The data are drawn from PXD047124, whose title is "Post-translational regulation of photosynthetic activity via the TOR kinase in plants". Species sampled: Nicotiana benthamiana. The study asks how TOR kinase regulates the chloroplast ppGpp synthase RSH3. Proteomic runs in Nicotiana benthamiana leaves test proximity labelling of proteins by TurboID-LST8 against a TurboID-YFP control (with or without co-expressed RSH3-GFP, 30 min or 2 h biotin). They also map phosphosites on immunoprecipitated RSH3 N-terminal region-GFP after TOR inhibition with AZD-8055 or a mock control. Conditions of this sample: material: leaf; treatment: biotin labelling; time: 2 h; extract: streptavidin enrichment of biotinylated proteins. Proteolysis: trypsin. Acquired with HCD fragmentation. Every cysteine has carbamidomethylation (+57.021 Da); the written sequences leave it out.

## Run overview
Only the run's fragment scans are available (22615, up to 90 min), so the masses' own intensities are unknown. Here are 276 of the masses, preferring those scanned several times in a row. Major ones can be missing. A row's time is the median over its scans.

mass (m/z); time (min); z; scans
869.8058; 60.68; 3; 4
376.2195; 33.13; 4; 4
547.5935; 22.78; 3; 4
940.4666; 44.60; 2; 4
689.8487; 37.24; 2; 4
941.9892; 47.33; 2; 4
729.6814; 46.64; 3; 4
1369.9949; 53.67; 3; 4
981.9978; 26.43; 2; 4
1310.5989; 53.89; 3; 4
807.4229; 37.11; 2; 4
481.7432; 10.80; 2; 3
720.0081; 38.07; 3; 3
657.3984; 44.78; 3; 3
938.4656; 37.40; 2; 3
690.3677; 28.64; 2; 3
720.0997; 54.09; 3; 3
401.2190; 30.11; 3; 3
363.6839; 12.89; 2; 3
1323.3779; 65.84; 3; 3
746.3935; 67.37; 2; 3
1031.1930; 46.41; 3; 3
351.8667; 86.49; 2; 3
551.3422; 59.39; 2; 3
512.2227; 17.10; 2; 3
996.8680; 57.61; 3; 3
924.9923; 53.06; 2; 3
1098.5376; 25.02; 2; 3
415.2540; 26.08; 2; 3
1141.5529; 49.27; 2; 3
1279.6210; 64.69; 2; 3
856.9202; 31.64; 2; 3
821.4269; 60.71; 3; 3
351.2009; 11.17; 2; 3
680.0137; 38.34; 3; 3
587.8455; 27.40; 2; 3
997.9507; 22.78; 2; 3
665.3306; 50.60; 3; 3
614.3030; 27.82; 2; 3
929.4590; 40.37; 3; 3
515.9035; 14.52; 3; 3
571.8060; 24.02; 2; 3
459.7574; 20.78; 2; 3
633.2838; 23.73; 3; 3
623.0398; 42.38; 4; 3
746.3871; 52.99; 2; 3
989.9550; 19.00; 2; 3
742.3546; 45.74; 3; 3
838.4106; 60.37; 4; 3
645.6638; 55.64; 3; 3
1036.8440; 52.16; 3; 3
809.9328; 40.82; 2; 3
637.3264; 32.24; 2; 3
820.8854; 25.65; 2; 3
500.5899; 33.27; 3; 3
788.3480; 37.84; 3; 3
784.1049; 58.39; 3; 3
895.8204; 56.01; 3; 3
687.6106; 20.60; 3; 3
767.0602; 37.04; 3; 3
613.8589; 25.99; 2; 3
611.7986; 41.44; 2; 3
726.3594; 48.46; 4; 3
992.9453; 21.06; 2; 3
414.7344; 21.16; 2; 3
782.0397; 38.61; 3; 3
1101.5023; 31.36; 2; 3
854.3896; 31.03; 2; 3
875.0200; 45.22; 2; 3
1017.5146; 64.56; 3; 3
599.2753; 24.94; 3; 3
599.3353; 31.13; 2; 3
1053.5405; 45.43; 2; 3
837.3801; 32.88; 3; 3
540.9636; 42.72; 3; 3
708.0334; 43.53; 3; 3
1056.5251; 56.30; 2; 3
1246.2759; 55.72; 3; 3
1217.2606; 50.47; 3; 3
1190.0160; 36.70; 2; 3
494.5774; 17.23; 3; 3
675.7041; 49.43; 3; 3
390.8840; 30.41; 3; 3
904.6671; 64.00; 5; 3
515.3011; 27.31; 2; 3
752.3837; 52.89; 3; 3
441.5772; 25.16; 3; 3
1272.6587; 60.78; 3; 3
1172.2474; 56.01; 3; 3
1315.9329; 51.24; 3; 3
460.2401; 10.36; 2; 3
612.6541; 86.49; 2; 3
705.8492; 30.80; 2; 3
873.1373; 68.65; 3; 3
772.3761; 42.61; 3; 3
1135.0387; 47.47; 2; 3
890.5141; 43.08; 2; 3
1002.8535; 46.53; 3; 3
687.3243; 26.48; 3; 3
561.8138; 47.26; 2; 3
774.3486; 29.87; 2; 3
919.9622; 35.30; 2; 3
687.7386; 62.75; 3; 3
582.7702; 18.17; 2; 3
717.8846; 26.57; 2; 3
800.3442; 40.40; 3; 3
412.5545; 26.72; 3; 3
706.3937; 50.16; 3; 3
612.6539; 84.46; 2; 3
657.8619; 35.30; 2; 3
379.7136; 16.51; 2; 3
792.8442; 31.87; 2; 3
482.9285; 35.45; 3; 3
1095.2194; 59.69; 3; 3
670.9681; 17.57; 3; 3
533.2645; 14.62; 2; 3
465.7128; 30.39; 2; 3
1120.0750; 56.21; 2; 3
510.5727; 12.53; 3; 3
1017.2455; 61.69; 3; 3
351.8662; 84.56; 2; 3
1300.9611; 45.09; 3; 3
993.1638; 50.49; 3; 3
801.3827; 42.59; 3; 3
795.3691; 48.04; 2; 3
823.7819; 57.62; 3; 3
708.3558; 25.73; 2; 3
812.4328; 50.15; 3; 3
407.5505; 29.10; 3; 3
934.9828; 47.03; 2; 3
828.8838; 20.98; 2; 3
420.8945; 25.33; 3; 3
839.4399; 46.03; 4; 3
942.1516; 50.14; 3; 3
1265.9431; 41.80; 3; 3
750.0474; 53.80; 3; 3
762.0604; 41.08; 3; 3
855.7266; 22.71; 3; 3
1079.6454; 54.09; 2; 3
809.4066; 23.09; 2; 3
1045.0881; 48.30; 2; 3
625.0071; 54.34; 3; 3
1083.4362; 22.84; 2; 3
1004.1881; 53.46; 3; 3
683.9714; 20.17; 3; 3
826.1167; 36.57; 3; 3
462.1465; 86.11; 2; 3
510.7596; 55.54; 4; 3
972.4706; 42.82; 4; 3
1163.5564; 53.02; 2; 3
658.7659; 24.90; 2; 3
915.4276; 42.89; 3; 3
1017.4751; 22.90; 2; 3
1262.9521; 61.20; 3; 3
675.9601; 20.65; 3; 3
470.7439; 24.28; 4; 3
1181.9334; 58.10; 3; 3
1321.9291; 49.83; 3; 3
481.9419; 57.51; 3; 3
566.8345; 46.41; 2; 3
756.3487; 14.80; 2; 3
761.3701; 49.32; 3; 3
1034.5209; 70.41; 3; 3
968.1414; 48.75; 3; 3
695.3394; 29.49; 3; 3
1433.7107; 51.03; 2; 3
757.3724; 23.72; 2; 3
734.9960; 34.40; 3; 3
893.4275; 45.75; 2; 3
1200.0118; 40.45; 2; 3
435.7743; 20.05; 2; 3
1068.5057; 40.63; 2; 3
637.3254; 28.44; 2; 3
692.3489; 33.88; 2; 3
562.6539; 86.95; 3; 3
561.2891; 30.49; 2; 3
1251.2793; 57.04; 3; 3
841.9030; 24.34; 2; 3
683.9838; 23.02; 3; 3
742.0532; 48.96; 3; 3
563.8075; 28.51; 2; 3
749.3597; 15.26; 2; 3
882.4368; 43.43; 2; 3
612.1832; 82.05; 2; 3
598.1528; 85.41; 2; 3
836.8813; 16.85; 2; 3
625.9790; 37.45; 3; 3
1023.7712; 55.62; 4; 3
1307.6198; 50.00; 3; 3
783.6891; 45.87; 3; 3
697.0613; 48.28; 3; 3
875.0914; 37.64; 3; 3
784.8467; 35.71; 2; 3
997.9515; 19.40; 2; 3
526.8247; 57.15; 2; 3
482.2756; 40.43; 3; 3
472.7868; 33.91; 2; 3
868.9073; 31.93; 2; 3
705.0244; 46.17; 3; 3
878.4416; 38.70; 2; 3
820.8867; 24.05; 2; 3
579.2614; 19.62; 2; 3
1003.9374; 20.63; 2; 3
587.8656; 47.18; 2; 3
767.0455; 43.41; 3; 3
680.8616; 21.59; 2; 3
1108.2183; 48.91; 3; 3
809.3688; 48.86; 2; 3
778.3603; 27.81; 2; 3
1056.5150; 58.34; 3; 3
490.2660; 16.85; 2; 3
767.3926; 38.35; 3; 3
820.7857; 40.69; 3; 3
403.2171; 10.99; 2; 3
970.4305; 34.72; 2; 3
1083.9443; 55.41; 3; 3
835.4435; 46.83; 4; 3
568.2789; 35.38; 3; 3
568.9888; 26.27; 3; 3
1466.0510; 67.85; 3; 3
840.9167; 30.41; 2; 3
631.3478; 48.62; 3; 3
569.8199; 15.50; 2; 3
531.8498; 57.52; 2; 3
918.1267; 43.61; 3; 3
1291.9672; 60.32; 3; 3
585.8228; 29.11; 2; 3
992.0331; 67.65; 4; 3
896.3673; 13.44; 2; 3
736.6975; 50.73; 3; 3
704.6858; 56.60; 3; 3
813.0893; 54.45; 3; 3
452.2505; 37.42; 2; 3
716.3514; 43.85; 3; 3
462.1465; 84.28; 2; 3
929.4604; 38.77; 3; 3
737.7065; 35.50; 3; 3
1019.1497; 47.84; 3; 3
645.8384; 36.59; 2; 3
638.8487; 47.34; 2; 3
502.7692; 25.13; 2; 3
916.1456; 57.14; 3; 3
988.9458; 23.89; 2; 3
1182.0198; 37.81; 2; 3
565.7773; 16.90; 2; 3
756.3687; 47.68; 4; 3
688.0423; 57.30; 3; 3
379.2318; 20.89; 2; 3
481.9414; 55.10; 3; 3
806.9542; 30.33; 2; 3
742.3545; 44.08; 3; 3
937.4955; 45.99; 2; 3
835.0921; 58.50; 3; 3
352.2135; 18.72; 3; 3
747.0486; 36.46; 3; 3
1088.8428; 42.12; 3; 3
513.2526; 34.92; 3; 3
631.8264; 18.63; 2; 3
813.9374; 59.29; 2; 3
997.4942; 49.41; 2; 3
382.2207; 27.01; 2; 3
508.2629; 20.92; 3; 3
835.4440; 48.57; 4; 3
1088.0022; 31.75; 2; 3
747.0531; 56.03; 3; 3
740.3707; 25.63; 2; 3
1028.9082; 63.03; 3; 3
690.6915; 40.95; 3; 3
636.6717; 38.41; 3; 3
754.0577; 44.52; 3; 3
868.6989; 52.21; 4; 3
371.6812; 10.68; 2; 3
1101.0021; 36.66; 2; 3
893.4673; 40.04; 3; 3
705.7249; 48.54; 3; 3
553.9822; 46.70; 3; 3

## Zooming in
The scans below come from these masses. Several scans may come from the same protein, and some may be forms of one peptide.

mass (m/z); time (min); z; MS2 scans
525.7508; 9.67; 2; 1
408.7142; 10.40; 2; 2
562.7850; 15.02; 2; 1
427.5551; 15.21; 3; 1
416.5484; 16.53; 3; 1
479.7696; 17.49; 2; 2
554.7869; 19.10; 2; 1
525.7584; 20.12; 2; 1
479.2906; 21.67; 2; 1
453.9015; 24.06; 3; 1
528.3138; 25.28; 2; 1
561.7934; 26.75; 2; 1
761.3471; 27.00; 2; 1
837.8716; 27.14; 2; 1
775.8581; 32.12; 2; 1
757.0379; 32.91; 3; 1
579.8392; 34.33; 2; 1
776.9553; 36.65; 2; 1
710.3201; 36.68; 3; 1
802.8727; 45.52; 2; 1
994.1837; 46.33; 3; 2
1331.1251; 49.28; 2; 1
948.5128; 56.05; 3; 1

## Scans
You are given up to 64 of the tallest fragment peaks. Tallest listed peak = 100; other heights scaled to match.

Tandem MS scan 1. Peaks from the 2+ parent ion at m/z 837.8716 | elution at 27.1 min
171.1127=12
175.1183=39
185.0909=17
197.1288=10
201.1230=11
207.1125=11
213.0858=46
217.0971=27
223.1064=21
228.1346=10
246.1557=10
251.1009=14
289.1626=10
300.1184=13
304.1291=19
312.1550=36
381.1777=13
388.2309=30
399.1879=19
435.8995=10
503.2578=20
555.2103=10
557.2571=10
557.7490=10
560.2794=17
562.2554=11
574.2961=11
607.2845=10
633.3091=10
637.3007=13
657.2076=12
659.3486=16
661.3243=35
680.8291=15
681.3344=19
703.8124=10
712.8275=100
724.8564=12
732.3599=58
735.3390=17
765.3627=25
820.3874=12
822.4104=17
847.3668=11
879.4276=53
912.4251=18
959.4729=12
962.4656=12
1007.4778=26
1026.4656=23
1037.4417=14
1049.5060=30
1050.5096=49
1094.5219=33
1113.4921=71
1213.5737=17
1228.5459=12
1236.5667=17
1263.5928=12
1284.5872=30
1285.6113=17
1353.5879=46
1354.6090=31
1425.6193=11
Peptide call: YSPDVSM(ox)FASADVNR (99%)
Source protein: 66 kDa stress protein-like (LOC104210682, A0A1U7UYW7, Nicotiana sylvestris)
Fragment annotation: 175.12 y1; 223.11 a2; 251.10 b2; 289.16 y2; 300.12 int SPD; 312.16 int PDV; 388.23 y3; 399.19 int SPDV; 503.26 y4; 557.26 y10++; 562.26 b5; 574.30 y5; 661.32 y6; 680.83 y13-CH4SO++; 681.33 y13-CH4SO++ isotope; 703.81 y13-H2O++; 712.83 y13++; 732.36 y7; 879.43 y8; 962.47 y9-CH4SO; 1026.47 y9; 1049.51 y10-CH4SO; 1113.49 y10; 1263.59 y12-CH4SO

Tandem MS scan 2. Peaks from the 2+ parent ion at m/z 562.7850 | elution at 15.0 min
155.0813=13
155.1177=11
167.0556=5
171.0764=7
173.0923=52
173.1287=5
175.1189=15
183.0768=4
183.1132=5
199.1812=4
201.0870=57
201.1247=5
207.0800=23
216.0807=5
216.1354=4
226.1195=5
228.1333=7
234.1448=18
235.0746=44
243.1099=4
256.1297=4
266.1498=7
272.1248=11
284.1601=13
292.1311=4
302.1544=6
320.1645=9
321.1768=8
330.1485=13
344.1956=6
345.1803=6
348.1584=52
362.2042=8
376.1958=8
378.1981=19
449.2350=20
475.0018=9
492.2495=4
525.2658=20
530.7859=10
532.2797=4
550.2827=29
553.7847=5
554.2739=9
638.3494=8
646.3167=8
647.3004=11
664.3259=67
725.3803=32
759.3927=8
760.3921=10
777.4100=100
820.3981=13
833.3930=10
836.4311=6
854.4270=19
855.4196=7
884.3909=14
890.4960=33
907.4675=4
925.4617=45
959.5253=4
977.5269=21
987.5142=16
Peptide call: M(ox)SILNTAGSSK (99%)
Source protein: Alpha-1,4 glucan phosphorylase (LOC104227105, A0A1U7WS86, Nicotiana sylvestris)
Fragment annotation: 155.08 int TA-H2O; 171.08 b2-CH4SO; 173.09 int TA; 173.13 int SI-CO; 183.11 int SI-H2O; 201.12 int SI; 207.08 a2; 216.14 y2-H2O; 228.13 int LN; 234.14 y2; 235.07 b2; 284.16 b3-CH4SO; 320.16 a3; 321.18 y3; 330.15 b3-H2O; 348.16 b3; 378.20 y4; 449.24 y5; 530.79 prec-CH4SO++; 550.28 y6; 553.78 prec-H2O++; 554.27 prec-NH3++; 646.32 y7-H2O; 647.30 y7-NH3; 664.33 y7; 759.39 y8-H2O; 777.41 y8; 890.50 y9; 977.53 y10
Further peaks fit a co-eluting peptide: AEAESLYQSK/2 at m/z 563.28, with 201.09 b2; 272.12 b3; 362.20 y3; 525.27 y4; 638.35 y5; 725.38 y6; 854.43 y7; 925.46 y8

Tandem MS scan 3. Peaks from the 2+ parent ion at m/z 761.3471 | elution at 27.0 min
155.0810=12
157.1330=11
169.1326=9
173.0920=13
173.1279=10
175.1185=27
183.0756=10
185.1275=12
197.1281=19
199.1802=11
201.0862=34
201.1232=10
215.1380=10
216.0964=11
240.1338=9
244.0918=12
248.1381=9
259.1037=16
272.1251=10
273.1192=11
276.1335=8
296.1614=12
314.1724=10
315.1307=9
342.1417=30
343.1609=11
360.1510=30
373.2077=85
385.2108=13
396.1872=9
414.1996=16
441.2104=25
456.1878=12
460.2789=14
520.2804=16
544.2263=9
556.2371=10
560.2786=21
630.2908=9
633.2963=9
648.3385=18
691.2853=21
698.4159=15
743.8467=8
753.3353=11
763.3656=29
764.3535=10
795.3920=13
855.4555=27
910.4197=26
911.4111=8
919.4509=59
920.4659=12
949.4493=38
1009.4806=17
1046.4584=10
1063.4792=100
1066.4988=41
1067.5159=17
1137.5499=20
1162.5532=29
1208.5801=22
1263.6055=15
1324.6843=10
Peptide call: SGNTVNWDQFPEK (90%)
Source protein: Alpha-1,4 glucan phosphorylase (LOC104227105, A0A1U7WS86, Nicotiana sylvestris)
Fragment annotation: 259.10 b3; 273.12 int GNT; 342.14 b4-H2O; 360.15 b4; 373.21 y3; 441.21 b5-H2O; 520.28 y4; 556.24 b6-NH3; 648.34 y5; 763.37 y6; 949.45 y7; 1046.46 y8-NH3; 1063.48 y8; 1162.55 y9; 1263.61 y10

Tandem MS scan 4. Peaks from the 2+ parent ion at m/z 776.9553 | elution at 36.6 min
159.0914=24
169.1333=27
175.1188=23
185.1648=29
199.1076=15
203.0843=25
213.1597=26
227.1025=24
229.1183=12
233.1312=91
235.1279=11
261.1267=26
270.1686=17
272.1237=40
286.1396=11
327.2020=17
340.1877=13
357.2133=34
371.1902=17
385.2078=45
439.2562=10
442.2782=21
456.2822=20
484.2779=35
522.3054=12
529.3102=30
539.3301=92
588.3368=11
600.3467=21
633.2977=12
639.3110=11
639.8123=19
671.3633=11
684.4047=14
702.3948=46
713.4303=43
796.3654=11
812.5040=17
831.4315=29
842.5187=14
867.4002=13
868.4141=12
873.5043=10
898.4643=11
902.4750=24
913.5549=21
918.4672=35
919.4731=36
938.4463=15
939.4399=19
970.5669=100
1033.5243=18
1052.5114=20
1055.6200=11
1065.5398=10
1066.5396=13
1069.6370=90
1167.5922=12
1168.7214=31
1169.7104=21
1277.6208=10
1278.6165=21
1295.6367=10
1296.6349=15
Peptide call: VGDIVVGTVLAPGSLR (99%)
Source protein: acetyl-CoA C-acyltransferase (LOC104242888, A0A1U7YAL7, Nicotiana sylvestris)
Fragment annotation: 175.12 y1; 272.12 b3; 286.14 int GDI; 357.21 a4; 385.21 b4; 456.28 a5; 484.28 b5; 529.31 y5; 600.35 y6; 713.43 y7; 812.50 y8; 913.55 y9; 970.57 y10; 1069.64 y11

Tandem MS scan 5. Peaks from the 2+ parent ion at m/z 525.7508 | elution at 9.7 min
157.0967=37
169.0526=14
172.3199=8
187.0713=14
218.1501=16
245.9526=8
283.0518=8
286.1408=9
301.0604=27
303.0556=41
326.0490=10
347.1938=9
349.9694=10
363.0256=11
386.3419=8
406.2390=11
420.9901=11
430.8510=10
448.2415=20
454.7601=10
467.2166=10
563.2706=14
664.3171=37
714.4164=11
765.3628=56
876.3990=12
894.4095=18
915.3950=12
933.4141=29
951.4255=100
Peptide call: VGETTDTEAK (99%)
Source protein: WD-40 repeat-containing protein MSI4-like (LOC104249793, A0A1U7YKH2, Nicotiana sylvestris)
Fragment annotation: 157.10 b2; 187.07 int GE; 218.15 y2; 286.14 b3; 347.19 y3; 448.24 y4; 467.22 y9-H2O++; 563.27 y5; 664.32 y6; 765.36 y7; 876.40 y8-H2O; 894.41 y8; 933.41 y9-H2O; 951.43 y9

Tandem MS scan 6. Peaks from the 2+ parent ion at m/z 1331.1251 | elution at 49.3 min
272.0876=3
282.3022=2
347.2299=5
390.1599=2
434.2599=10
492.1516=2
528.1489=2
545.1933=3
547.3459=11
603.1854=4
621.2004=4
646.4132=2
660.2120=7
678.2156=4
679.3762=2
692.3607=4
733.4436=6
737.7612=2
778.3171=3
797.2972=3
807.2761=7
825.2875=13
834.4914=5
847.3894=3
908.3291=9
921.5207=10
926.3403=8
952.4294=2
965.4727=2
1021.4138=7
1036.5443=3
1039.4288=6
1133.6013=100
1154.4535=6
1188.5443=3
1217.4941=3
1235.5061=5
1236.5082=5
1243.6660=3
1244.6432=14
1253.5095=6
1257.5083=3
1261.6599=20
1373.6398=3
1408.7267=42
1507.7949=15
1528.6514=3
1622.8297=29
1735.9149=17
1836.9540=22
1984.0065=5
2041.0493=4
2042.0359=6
Peptide call: DSSSDEGFTLDVFQPDSTSVLSSIK (99%)
Source protein: Alpha-1,4 glucan phosphorylase (LOC104227105, A0A1U7WS86, Nicotiana sylvestris)
Fragment annotation: 272.09 b3-H2O; 347.23 y3; 434.26 y4; 492.15 b5; 547.35 y5; 603.19 b6-H2O; 621.20 b6; 646.41 y6; 660.21 b7-H2O; 678.22 b7; 733.44 y7; 797.30 a8; 807.28 b8-H2O; 825.29 b8; 834.49 y8; 908.33 b9-H2O; 921.52 y9; 926.34 b9; 1021.41 b10-H2O; 1036.54 y10; 1039.43 b10; 1133.60 y11; 1154.45 b11; 1235.51 b12-H2O; 1236.51 b12-H2O isotope; 1243.67 y12-H2O; 1244.64 y12-NH3; 1253.51 b12; 1261.66 y12; 1408.73 y13; 1507.79 y14; 1528.65 b14; 1622.83 y15; 1735.91 y16; 1836.95 y17; 1984.01 y18; 2041.05 y19; 2042.04 y19 isotope

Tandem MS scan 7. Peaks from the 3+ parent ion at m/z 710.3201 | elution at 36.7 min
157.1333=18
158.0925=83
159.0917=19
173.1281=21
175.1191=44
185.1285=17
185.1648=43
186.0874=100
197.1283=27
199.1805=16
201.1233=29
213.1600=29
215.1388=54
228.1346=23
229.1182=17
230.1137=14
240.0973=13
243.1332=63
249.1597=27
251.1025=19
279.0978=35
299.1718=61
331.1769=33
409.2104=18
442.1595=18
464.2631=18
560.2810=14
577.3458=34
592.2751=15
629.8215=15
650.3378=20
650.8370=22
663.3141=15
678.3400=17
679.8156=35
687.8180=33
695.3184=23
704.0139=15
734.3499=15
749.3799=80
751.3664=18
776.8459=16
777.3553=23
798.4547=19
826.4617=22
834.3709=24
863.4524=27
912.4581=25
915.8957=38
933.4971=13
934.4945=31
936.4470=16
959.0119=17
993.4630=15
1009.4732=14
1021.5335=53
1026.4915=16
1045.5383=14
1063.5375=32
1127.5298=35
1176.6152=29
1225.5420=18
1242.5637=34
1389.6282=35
Peptide call: NAIYDYFDTNYPDKFDK (99%)
Source protein: phenylalanine--tRNA ligase (LOC107817853, A0A1S4CDK2, Nicotiana tabacum)
Fragment annotation: 158.09 a2; 186.09 b2; 299.17 b3; 409.21 y3; 442.16 int YDY; 695.32 y11++; 749.38 y6; 776.85 y12++; 834.37 y13++; 912.46 y7; 915.90 y14++; 1009.47 y8-NH3; 1026.49 y8; 1127.53 y9; 1225.54 y10-NH3; 1242.56 y10; 1389.63 y11

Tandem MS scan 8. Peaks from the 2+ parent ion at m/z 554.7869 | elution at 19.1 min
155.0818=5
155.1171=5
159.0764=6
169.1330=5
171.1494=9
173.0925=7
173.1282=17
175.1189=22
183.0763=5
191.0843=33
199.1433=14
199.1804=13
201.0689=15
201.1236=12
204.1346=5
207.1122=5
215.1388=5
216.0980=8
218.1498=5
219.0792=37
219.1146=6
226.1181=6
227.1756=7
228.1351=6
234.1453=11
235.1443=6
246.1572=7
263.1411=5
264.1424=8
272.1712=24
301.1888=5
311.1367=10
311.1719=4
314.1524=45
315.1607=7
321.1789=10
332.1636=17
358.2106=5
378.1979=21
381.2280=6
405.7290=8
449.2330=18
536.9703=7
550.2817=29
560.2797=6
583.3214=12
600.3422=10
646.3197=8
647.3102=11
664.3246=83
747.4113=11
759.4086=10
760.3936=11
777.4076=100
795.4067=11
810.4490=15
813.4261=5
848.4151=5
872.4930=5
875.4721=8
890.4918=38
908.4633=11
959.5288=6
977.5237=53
Against scan 2, the neutral mass is about 16.00 Da lighter. Recurring here: scan 2's y3, y4, y5, y6, y7, y8, y9 and y10. Shifted by that mass: that scan's b2 to 219.08, b3 to 332.16.
Peptide call: MSILNTAGSSK (99%)
Source protein: Alpha-1,4 glucan phosphorylase (LOC104227105, A0A1U7WS86, Nicotiana sylvestris)
Fragment annotation: 155.08 int TA-H2O; 173.09 int TA; 173.13 int SI-CO; 191.08 a2; 199.18 int IL-CO; 201.07 b2-H2O; 201.12 int SI; 216.10 int NT; 219.08 b2; 227.18 int IL; 228.14 int LN; 234.15 y2; 314.15 b3-H2O; 321.18 y3; 332.16 b3; 378.20 y4; 449.23 y5; 550.28 y6; 646.32 y7-H2O; 664.32 y7; 777.41 y8; 890.49 y9; 977.52 y10

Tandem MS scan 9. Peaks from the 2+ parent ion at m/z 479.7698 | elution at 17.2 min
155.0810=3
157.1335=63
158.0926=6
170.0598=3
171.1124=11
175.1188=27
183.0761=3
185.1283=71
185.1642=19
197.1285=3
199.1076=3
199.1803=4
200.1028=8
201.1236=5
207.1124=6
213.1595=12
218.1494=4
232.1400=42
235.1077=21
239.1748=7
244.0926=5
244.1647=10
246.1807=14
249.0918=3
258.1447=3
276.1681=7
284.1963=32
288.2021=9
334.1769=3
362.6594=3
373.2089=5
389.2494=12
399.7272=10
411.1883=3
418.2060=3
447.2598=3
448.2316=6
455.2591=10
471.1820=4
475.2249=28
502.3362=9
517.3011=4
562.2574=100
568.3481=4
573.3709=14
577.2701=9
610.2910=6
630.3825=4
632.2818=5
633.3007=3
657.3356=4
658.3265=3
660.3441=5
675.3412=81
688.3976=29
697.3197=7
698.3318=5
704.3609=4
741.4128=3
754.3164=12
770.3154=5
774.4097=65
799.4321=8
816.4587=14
Peptide call: AIVLSGADGR (99%)
Source protein: Peroxisomal fatty acid beta-oxidation multifunctional protein AIM1-like (LOC104235287, A0A1U7XCC7, Nicotiana sylvestris)
Fragment annotation: 157.13 a2; 158.09 y1-NH3; 175.12 y1; 185.13 b2; 185.16 int IV-CO; 201.12 int LS; 213.16 int IV; 232.14 y2; 244.09 int GAD; 258.14 int LSG; 284.20 b3; 418.21 y4; 475.22 y5; 562.26 y6; 657.34 y7-H2O; 675.34 y7; 774.41 y8

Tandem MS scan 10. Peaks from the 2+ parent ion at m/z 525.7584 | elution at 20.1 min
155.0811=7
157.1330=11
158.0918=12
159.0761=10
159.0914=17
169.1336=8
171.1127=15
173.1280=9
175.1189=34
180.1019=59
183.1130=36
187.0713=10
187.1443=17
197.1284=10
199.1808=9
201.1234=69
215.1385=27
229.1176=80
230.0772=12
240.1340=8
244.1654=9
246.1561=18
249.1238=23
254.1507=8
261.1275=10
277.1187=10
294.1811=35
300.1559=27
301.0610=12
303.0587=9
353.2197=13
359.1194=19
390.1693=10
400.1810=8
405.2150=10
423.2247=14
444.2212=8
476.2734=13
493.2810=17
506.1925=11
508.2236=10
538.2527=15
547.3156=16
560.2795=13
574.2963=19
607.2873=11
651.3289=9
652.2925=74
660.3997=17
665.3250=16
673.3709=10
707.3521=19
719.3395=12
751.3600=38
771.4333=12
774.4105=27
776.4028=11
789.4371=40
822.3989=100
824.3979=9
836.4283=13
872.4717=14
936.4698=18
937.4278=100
Peptide call: LDAVNDEFK (99%)
Source protein: Succinate dehydrogenase [ubiquinone] iron-sulfur subunit, mitochondrial (LOC104246486, A0A1U7YF66, Nicotiana sylvestris)
Fragment annotation: 159.08 int DA-CO; 171.11 int AV; 187.07 int DA; 201.12 a2; 229.12 b2; 230.08 int ND; 249.12 int EF-CO; 277.12 int EF; 294.18 y2; 300.16 b3; 359.12 int NDE; 400.18 int DAVN; 405.22 y3-H2O; 423.22 y3; 538.25 y4; 652.29 y5; 751.36 y6; 822.40 y7; 937.43 y8

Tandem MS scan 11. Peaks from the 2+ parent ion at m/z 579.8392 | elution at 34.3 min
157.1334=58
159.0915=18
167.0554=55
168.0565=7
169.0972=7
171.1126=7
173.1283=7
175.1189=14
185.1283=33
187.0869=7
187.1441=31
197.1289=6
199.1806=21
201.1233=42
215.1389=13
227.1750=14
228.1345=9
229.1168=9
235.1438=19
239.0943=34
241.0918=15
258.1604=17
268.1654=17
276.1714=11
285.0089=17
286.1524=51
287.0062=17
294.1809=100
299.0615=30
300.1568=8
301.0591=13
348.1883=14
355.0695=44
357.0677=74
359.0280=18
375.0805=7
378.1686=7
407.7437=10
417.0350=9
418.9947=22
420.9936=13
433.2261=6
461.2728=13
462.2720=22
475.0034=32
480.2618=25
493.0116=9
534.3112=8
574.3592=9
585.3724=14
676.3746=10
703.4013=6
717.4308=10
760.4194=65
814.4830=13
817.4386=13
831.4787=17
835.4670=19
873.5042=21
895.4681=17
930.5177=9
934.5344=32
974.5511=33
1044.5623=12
Peptide call: AITLGEILNSK (99%)
Source protein: Selenoprotein O (LOC104247416, A0A1U7YIG4, Nicotiana sylvestris)
Fragment annotation: 157.13 a2; 185.13 b2; 268.17 b3-H2O; 300.16 int LGE; 348.19 y3; 461.27 y4; 574.36 y5; 703.40 y6; 760.42 y7; 873.50 y8; 974.55 y9

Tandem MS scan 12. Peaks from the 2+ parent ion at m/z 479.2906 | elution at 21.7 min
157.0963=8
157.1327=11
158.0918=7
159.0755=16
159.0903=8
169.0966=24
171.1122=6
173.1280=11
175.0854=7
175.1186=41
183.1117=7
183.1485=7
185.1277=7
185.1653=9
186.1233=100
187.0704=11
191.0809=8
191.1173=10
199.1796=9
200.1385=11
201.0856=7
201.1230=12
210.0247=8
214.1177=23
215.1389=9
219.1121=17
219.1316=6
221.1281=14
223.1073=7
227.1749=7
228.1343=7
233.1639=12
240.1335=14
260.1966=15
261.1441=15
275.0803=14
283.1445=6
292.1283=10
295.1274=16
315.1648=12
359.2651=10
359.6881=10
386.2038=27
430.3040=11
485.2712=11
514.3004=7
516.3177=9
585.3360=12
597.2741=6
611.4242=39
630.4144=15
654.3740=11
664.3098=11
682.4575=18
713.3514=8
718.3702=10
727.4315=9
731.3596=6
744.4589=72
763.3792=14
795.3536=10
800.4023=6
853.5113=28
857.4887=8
Peptide call: NVNSLAVLK (98%)
Source protein: 66 kDa stress protein-like (LOC104210682, A0A1U7UYW7, Nicotiana sylvestris)
Fragment annotation: 186.12 a2; 214.12 b2; 260.20 y2; 315.16 int NSL; 359.27 y3; 386.20 int NSLA; 430.30 y4; 630.41 y6; 727.43 y7-NH3; 744.46 y7

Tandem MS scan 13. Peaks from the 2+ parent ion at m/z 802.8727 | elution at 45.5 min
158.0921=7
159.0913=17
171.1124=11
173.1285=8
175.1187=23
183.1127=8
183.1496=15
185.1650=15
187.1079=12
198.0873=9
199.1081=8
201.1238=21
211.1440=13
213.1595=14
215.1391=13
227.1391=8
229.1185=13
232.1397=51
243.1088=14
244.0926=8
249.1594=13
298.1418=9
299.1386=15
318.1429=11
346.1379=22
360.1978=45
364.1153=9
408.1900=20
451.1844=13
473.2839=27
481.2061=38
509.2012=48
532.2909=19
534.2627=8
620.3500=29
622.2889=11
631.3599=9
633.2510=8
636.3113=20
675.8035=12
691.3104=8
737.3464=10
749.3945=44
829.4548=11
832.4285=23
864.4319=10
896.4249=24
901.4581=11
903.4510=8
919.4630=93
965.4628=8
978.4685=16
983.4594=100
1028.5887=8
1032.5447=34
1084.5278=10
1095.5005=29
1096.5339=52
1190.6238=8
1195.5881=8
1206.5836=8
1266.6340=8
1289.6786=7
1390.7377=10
Peptide call: (pyro)-QAYYLSM(ox)EFLQGR (99%)
Source protein: Alpha-1,4 glucan phosphorylase (LOC104227105, A0A1U7WS86, Nicotiana sylvestris)
Fragment annotation: 158.09 y1-NH3; 173.13 int LS-CO; 175.12 y1; 183.11 int LS-H2O; 201.12 int LS; 232.14 y2; 318.14 a3; 346.14 b3; 360.20 y3; 364.12 int SM(ox)E; 473.28 y4; 481.21 a4; 509.20 b4; 620.35 y5; 622.29 b5; 691.31 b6-H2O; 749.39 y6; 832.43 y7-CH4SO; 896.42 y7; 919.46 y8-CH4SO; 983.46 y8; 1032.54 y9-CH4SO; 1096.53 y9

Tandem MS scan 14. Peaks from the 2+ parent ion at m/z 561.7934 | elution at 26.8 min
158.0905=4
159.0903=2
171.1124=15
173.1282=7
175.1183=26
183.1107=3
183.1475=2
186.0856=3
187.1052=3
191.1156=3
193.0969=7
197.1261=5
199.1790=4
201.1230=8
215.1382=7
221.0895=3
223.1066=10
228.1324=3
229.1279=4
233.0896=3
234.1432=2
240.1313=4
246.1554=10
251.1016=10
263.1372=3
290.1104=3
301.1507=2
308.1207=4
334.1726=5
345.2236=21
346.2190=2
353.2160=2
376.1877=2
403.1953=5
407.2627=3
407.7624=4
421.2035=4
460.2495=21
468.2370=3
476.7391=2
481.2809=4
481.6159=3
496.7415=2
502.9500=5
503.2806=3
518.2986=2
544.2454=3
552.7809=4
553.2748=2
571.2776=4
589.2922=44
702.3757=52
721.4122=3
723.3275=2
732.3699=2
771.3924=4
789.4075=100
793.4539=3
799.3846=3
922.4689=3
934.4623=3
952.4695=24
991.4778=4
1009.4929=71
Peptide call: IGYSLEDVAR (50%); LGYSLEDVAR (50%)
Source protein: Alpha-1,4 glucan phosphorylase (LOC104227105, A0A1U7WS86, Nicotiana sylvestris)
Fragment annotation (top candidate): 158.09 y1-NH3; 171.11 b2; 173.13 int SL-CO; 175.12 y1; 183.11 int SL-H2O; 193.10 int GY-CO; 201.12 int SL; 221.09 int GY; 223.11 int YS-CO; 229.13 y2-NH3; 233.09 int YS-H2O; 246.16 y2; 251.10 int YS; 290.11 int GYS-H2O; 308.12 int GYS; 334.17 b3; 345.22 y3; 403.20 b4-H2O; 421.20 b4; 460.25 y4; 476.74 y8++; 496.74 y9-NH3++; 552.78 prec-H2O++; 553.27 prec-NH3++; 571.28 y5-H2O; 589.29 y5; 702.38 y6; 771.39 y7-H2O; 789.41 y7; 934.46 y8-H2O; 952.47 y8; 991.48 y9-H2O; 1009.49 y9

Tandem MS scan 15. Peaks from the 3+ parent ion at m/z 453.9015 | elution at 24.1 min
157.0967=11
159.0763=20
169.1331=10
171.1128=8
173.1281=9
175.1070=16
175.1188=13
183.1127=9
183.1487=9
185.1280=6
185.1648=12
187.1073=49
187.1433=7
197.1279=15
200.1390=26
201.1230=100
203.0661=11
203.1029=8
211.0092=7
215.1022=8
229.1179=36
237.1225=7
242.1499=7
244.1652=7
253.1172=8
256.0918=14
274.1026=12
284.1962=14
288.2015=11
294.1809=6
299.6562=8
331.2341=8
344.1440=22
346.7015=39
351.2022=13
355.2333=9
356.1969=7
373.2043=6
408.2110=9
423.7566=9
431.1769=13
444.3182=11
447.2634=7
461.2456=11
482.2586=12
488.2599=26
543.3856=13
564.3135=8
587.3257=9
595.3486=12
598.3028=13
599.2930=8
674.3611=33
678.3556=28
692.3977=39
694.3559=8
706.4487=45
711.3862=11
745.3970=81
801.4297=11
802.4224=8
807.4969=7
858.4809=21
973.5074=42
Peptide call: ASDIDIASVHGFK (99%)
Source protein: Peroxisomal fatty acid beta-oxidation multifunctional protein AIM1-like (LOC104235287, A0A1U7XCC7, Nicotiana sylvestris)
Fragment annotation: 159.08 b2; 256.09 b3-H2O; 274.10 b3; 294.18 y2; 344.14 int DID; 351.20 y3; 373.20 y7++; 431.18 int SDID; 488.26 y4; 587.33 y5; 674.36 y6; 745.40 y7; 858.48 y8; 973.51 y9
Further peaks fit a co-eluting peptide: TTYVLALK/2 at m/z 454.78, with 203.10 b2; 331.23 y3; 444.32 y4; 543.39 y5; 706.45 y6; 807.50 y7

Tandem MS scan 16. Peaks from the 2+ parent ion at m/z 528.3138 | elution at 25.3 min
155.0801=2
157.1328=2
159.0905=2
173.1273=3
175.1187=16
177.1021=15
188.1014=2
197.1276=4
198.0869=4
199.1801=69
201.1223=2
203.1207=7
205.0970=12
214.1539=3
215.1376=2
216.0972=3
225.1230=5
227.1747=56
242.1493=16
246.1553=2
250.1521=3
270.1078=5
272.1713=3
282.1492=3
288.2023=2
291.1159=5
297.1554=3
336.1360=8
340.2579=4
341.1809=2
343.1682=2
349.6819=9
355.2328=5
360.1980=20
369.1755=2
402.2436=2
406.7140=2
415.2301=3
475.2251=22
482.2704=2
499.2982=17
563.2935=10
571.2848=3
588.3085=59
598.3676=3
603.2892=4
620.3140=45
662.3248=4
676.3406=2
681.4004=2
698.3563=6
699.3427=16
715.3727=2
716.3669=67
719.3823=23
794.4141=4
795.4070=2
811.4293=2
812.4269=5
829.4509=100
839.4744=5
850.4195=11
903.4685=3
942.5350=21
Peptide call: LILLNENAR (99%)
Source protein: Uncharacterized protein LOC104229102 (LOC104229102, A0A1U7WJ78, Nicotiana sylvestris)
Fragment annotation: 175.12 y1; 199.18 a2; 227.17 b2; 246.16 y2; 340.26 b3; 343.17 y3-NH3; 349.68 y6-H2O++; 360.20 y3; 406.71 y7-NH3++; 415.23 y7++; 603.29 y5; 698.36 y6-H2O; 699.34 y6-NH3; 716.37 y6; 812.43 y7-NH3; 829.45 y7; 942.54 y8
Further peaks fit a co-eluting peptide: GFMVGPYQR/2 at m/z 527.76, with 205.10 b2; 336.14 b3; 563.29 y4; 620.31 y5; 719.38 y6; 850.42 y7

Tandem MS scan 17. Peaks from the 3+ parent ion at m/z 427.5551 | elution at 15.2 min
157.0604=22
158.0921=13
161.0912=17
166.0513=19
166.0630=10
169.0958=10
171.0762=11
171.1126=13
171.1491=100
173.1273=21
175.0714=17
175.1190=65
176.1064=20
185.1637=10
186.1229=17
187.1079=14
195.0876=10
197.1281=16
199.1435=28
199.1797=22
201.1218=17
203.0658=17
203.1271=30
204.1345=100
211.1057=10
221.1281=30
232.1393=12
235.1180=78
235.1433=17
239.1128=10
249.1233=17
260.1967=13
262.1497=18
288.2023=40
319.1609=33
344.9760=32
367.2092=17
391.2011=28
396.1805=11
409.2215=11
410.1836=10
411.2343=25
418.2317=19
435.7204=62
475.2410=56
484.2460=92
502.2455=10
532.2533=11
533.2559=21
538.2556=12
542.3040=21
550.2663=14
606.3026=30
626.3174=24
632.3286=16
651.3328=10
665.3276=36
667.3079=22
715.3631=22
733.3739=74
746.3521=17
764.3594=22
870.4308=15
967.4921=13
Peptide call: VVDPHTVDVDGK (99%)
Source protein: Glutathione reductase, chloroplastic (GOR, P80461, Nicotiana tabacum)
Fragment annotation: 171.15 a2; 173.13 int TV-CO; 186.12 y2-H2O; 187.11 y2-NH3; 199.14 b2; 201.12 int TV; 204.13 y2; 235.12 int PH; 239.11 int HT; 319.16 y3; 418.23 y4; 435.72 y8++; 475.24 y9-H2O++; 484.25 y9++; 533.26 y5; 550.27 int PHTVD; 632.33 y6; 715.36 y7-H2O; 733.37 y7; 870.43 y8; 967.49 y9

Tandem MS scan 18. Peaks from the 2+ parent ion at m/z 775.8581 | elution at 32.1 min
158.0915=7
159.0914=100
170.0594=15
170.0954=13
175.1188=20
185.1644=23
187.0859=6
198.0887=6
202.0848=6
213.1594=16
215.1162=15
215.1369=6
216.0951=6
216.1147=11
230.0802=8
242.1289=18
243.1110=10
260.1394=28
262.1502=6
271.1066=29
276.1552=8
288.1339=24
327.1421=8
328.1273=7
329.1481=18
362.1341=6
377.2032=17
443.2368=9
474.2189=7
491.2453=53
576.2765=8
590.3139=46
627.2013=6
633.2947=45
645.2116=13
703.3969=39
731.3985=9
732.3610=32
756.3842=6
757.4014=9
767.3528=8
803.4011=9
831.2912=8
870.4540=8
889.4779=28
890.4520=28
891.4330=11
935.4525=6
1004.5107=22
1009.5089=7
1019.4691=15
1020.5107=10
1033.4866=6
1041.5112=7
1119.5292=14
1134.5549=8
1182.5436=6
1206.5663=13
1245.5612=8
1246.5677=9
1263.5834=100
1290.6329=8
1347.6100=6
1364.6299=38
Peptide call: WTGSDDWLVNTEK (99%)
Source protein: Alpha-1,4 glucan phosphorylase (LOC104227105, A0A1U7WS86, Nicotiana sylvestris)
Fragment annotation: 159.09 immonium W; 185.16 int LV-CO; 213.16 int LV; 260.14 a2; 276.16 y2; 288.13 b2; 327.14 b3-H2O; 377.20 y3; 474.22 y4-NH3; 491.25 y4; 590.31 y5; 703.40 y6; 767.35 prec-NH3++; 889.48 y7; 1004.51 y8; 1119.53 y9; 1206.57 y10; 1246.57 y11-NH3; 1263.58 y11; 1347.61 y12-NH3; 1364.63 y12

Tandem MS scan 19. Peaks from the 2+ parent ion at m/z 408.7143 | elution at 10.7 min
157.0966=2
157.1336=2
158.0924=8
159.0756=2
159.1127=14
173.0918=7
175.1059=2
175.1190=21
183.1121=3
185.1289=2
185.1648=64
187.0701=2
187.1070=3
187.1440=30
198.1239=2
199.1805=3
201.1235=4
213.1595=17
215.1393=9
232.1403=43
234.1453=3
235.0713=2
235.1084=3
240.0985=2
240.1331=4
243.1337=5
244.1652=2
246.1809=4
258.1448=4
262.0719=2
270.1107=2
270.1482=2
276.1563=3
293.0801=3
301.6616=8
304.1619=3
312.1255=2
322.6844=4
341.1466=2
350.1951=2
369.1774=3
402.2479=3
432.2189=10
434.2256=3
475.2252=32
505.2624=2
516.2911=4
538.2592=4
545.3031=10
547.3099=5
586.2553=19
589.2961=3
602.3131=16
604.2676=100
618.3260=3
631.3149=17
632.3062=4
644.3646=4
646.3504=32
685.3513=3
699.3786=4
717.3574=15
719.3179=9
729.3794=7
Peptide call: VIEGADGR (98%)
Source protein: Alpha-1,4 glucan phosphorylase (LOC104227105, A0A1U7WS86, Nicotiana sylvestris)
Fragment annotation: 158.09 y1-NH3; 159.08 int EG-CO; 175.12 y1; 185.16 a2; 187.07 int EG; 213.16 b2; 215.14 int IE-CO; 232.14 y2; 243.13 int IE; 475.23 y5; 586.26 y6-H2O; 604.27 y6; 717.36 y7

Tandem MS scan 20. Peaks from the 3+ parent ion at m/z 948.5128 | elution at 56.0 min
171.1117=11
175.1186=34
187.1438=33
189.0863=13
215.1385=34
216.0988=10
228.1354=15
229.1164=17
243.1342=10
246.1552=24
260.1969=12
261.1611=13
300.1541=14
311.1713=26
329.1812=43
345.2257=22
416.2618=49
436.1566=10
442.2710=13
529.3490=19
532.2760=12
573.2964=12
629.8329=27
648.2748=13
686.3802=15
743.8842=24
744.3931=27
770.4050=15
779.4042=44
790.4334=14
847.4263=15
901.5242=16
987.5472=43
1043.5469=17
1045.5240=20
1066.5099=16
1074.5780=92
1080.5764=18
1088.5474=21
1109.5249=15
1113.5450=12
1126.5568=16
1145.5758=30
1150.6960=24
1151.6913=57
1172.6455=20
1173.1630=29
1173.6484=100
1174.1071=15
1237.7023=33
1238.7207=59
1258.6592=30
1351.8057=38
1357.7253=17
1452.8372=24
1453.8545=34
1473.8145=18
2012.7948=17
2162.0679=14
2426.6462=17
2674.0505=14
Peptide call: TITSEEGKELGLIDAIVSSEELLAVAR (99%)
Source protein: Peroxisomal fatty acid beta-oxidation multifunctional protein AIM1-like (LOC104235287, A0A1U7XCC7, Nicotiana sylvestris)
Fragment annotation: 171.11 int LG; 175.12 y1; 187.14 a2; 189.09 int TS; 215.14 b2; 229.12 int ID; 243.13 int EL; 246.16 y2; 300.15 int ELG; 345.23 y3; 416.26 y4; 529.35 y5; 573.30 b11++; 629.83 b12++; 686.38 b13++; 743.88 b14++; 770.41 b15-H2O++; 779.40 b15++; 987.55 y9; 1074.58 y10; 1088.55 b10; 1145.58 b11; 1173.65 y11; 1258.66 b12

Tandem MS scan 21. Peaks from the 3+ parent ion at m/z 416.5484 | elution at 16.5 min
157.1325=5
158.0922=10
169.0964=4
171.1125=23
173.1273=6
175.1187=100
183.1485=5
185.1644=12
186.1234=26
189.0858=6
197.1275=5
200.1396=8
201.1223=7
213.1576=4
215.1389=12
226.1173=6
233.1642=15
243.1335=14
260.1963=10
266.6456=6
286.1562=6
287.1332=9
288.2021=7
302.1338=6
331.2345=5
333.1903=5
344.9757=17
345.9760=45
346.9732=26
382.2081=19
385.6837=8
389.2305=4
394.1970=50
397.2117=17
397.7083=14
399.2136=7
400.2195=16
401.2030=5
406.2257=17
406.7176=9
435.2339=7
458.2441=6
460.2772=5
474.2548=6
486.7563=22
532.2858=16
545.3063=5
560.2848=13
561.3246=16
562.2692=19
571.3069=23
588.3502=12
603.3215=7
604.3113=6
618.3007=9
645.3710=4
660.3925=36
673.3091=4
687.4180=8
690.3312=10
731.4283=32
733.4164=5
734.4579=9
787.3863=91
Peptide call: GAFGKPQGVCAR (99%)
Source protein: 60S ribosomal protein L10-like (LOC104240784, A0A1U7Y5A6, Nicotiana sylvestris)
Fragment annotation: 158.09 y1-NH3; 175.12 y1; 333.19 int FGK; 382.21 int PQGV; 385.68 y7-NH3++; 394.20 y7++; 458.24 y8++; 486.76 y9++; 560.28 y10++; 562.27 y5; 673.31 y6-NH3; 690.33 y6; 787.39 y7

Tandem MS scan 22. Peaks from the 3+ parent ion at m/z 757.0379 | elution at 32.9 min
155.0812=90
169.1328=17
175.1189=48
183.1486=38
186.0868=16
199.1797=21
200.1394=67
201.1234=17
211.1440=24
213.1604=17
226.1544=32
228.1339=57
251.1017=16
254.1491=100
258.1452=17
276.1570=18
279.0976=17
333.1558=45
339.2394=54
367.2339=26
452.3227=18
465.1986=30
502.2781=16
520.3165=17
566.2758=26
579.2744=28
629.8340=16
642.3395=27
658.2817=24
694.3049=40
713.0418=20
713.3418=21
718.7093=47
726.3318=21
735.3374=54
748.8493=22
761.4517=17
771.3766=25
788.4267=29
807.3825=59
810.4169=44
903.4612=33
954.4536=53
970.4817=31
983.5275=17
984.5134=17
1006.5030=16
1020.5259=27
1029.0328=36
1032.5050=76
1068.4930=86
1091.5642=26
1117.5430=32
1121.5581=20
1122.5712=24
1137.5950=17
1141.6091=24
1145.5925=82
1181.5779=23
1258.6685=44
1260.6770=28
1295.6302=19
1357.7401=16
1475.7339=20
Peptide call: SDGTTTAGTASQVSDGAAAVLLM(ox)K via the M+1 peak (55%)
Source protein: acetyl-CoA C-acyltransferase (LOC104242888, A0A1U7YAL7, Nicotiana sylvestris), if the peptide is right
Fragment annotation: 520.32 y4; 761.45 y7; 1091.56 y11

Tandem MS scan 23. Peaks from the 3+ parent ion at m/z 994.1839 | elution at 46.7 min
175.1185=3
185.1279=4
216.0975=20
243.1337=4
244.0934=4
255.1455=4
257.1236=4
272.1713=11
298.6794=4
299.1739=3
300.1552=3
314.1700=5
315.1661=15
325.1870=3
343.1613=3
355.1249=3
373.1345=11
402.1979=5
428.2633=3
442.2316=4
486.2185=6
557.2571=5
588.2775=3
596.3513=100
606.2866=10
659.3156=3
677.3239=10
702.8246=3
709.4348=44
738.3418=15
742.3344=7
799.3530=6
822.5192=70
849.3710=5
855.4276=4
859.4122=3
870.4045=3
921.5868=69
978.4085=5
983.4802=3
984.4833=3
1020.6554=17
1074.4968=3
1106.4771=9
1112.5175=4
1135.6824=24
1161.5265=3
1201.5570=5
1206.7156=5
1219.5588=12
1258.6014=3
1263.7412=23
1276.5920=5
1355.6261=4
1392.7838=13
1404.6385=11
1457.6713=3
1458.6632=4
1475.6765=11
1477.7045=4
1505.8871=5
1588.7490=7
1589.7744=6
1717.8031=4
Peptide call: SQVAGFAGEDQLGQALEGSDVVIIPAGVPR (90%)
Source protein: Malate dehydrogenase (LOC104249082, A0A1U7YI28, Nicotiana sylvestris)
Fragment annotation: 175.12 y1; 185.13 int AL; 216.10 b2; 243.13 int LE; 244.09 int DQ; 255.15 y2-NH3; 257.12 int GQA; 272.17 y2; 298.68 y6++; 299.17 int QVA; 300.16 int LEG; 314.17 int ALE; 315.17 b3; 325.19 int PAGV; 355.12 int EDQ-H2O; 373.13 int EDQ; 428.26 y4; 442.23 int QALE; 486.22 int EDQL; 596.35 y6; 709.43 y7; 822.52 y8; 921.59 y9; 1020.66 y10; 1135.68 y11

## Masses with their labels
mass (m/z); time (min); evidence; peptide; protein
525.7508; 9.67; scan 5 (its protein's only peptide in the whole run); VGETTDTEAK; WD-40 repeat-containing protein MSI4-like (A0A1U7YKH2) (rests on one peptide)
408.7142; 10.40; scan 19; VIEGADGR; Alpha-1,4 glucan phosphorylase (A0A1U7WS86)
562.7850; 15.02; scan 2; M(ox)SILNTAGSSK; Alpha-1,4 glucan phosphorylase (A0A1U7WS86)
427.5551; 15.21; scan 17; VVDPHTVDVDGK; GOR
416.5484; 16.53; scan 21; GAFGKPQGVCAR; 60S ribosomal protein L10-like (A0A1U7Y5A6)
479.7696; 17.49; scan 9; AIVLSGADGR; Peroxisomal fatty acid beta-oxidation multifunctional protein AIM1-like (A0A1U7XCC7)
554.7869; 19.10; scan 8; MSILNTAGSSK; Alpha-1,4 glucan phosphorylase (A0A1U7WS86)
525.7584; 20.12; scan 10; LDAVNDEFK; Succinate dehydrogenase [ubiquinone] iron-sulfur subunit, mitochondrial (A0A1U7YF66)
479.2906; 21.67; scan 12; NVNSLAVLK; 66 kDa stress protein-like (A0A1U7UYW7)
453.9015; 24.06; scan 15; ASDIDIASVHGFK; Peroxisomal fatty acid beta-oxidation multifunctional protein AIM1-like (A0A1U7XCC7)
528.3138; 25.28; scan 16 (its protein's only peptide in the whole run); LILLNENAR; Uncharacterized protein LOC104229102 (A0A1U7WJ78) (rests on one peptide)
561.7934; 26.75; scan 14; IGYSLEDVAR (I or L uncertain); Alpha-1,4 glucan phosphorylase (A0A1U7WS86)
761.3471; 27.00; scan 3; SGNTVNWDQFPEK; Alpha-1,4 glucan phosphorylase (A0A1U7WS86)
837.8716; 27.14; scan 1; YSPDVSM(ox)FASADVNR; 66 kDa stress protein-like (A0A1U7UYW7)
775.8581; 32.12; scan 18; WTGSDDWLVNTEK; Alpha-1,4 glucan phosphorylase (A0A1U7WS86)
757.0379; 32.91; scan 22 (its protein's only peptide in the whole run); SDGTTTAGTASQVSDGAAAVLLM(ox)K via the M+1 peak (uncertain); acetyl-CoA C-acyltransferase (A0A1U7YAL7), if the peptide is right (rests on one peptide)
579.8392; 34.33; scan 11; AITLGEILNSK; Selenoprotein O (A0A1U7YIG4)
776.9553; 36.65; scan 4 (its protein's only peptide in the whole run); VGDIVVGTVLAPGSLR; acetyl-CoA C-acyltransferase (A0A1U7YAL7) (rests on one peptide)
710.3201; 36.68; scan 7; NAIYDYFDTNYPDKFDK; phenylalanine--tRNA ligase (A0A1S4CDK2)
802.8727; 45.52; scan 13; (pyro)-QAYYLSM(ox)EFLQGR; Alpha-1,4 glucan phosphorylase (A0A1U7WS86)
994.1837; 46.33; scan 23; SQVAGFAGEDQLGQALEGSDVVIIPAGVPR; Malate dehydrogenase (A0A1U7YI28)
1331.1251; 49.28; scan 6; DSSSDEGFTLDVFQPDSTSVLSSIK; Alpha-1,4 glucan phosphorylase (A0A1U7WS86)
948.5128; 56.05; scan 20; TITSEEGKELGLIDAIVSSEELLAVAR; Peroxisomal fatty acid beta-oxidation multifunctional protein AIM1-like (A0A1U7XCC7)

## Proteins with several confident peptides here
- Scans 1 and 12: 2 peptides of 66 kDa stress protein-like (LOC104210682, A0A1U7UYW7, Nicotiana sylvestris). These scans cover residues 326-334 and 499-513 of its 609 residues.
- Scans 2, 3, 6, 8, 13, 14, 18 and 19: 7 peptides of Alpha-1,4 glucan phosphorylase (LOC104227105, A0A1U7WS86, Nicotiana sylvestris). These scans cover residues 66-90, 139-151, 173-182, 264-271, 375-387, 649-661 and 949-959 of its 982 residues.
- Scans 9, 15 and 20: 3 peptides of Peroxisomal fatty acid beta-oxidation multifunctional protein AIM1-like (LOC104235287, A0A1U7XCC7, Nicotiana sylvestris). These scans cover residues 52-61, 169-195 and 643-655 of its 710 residues.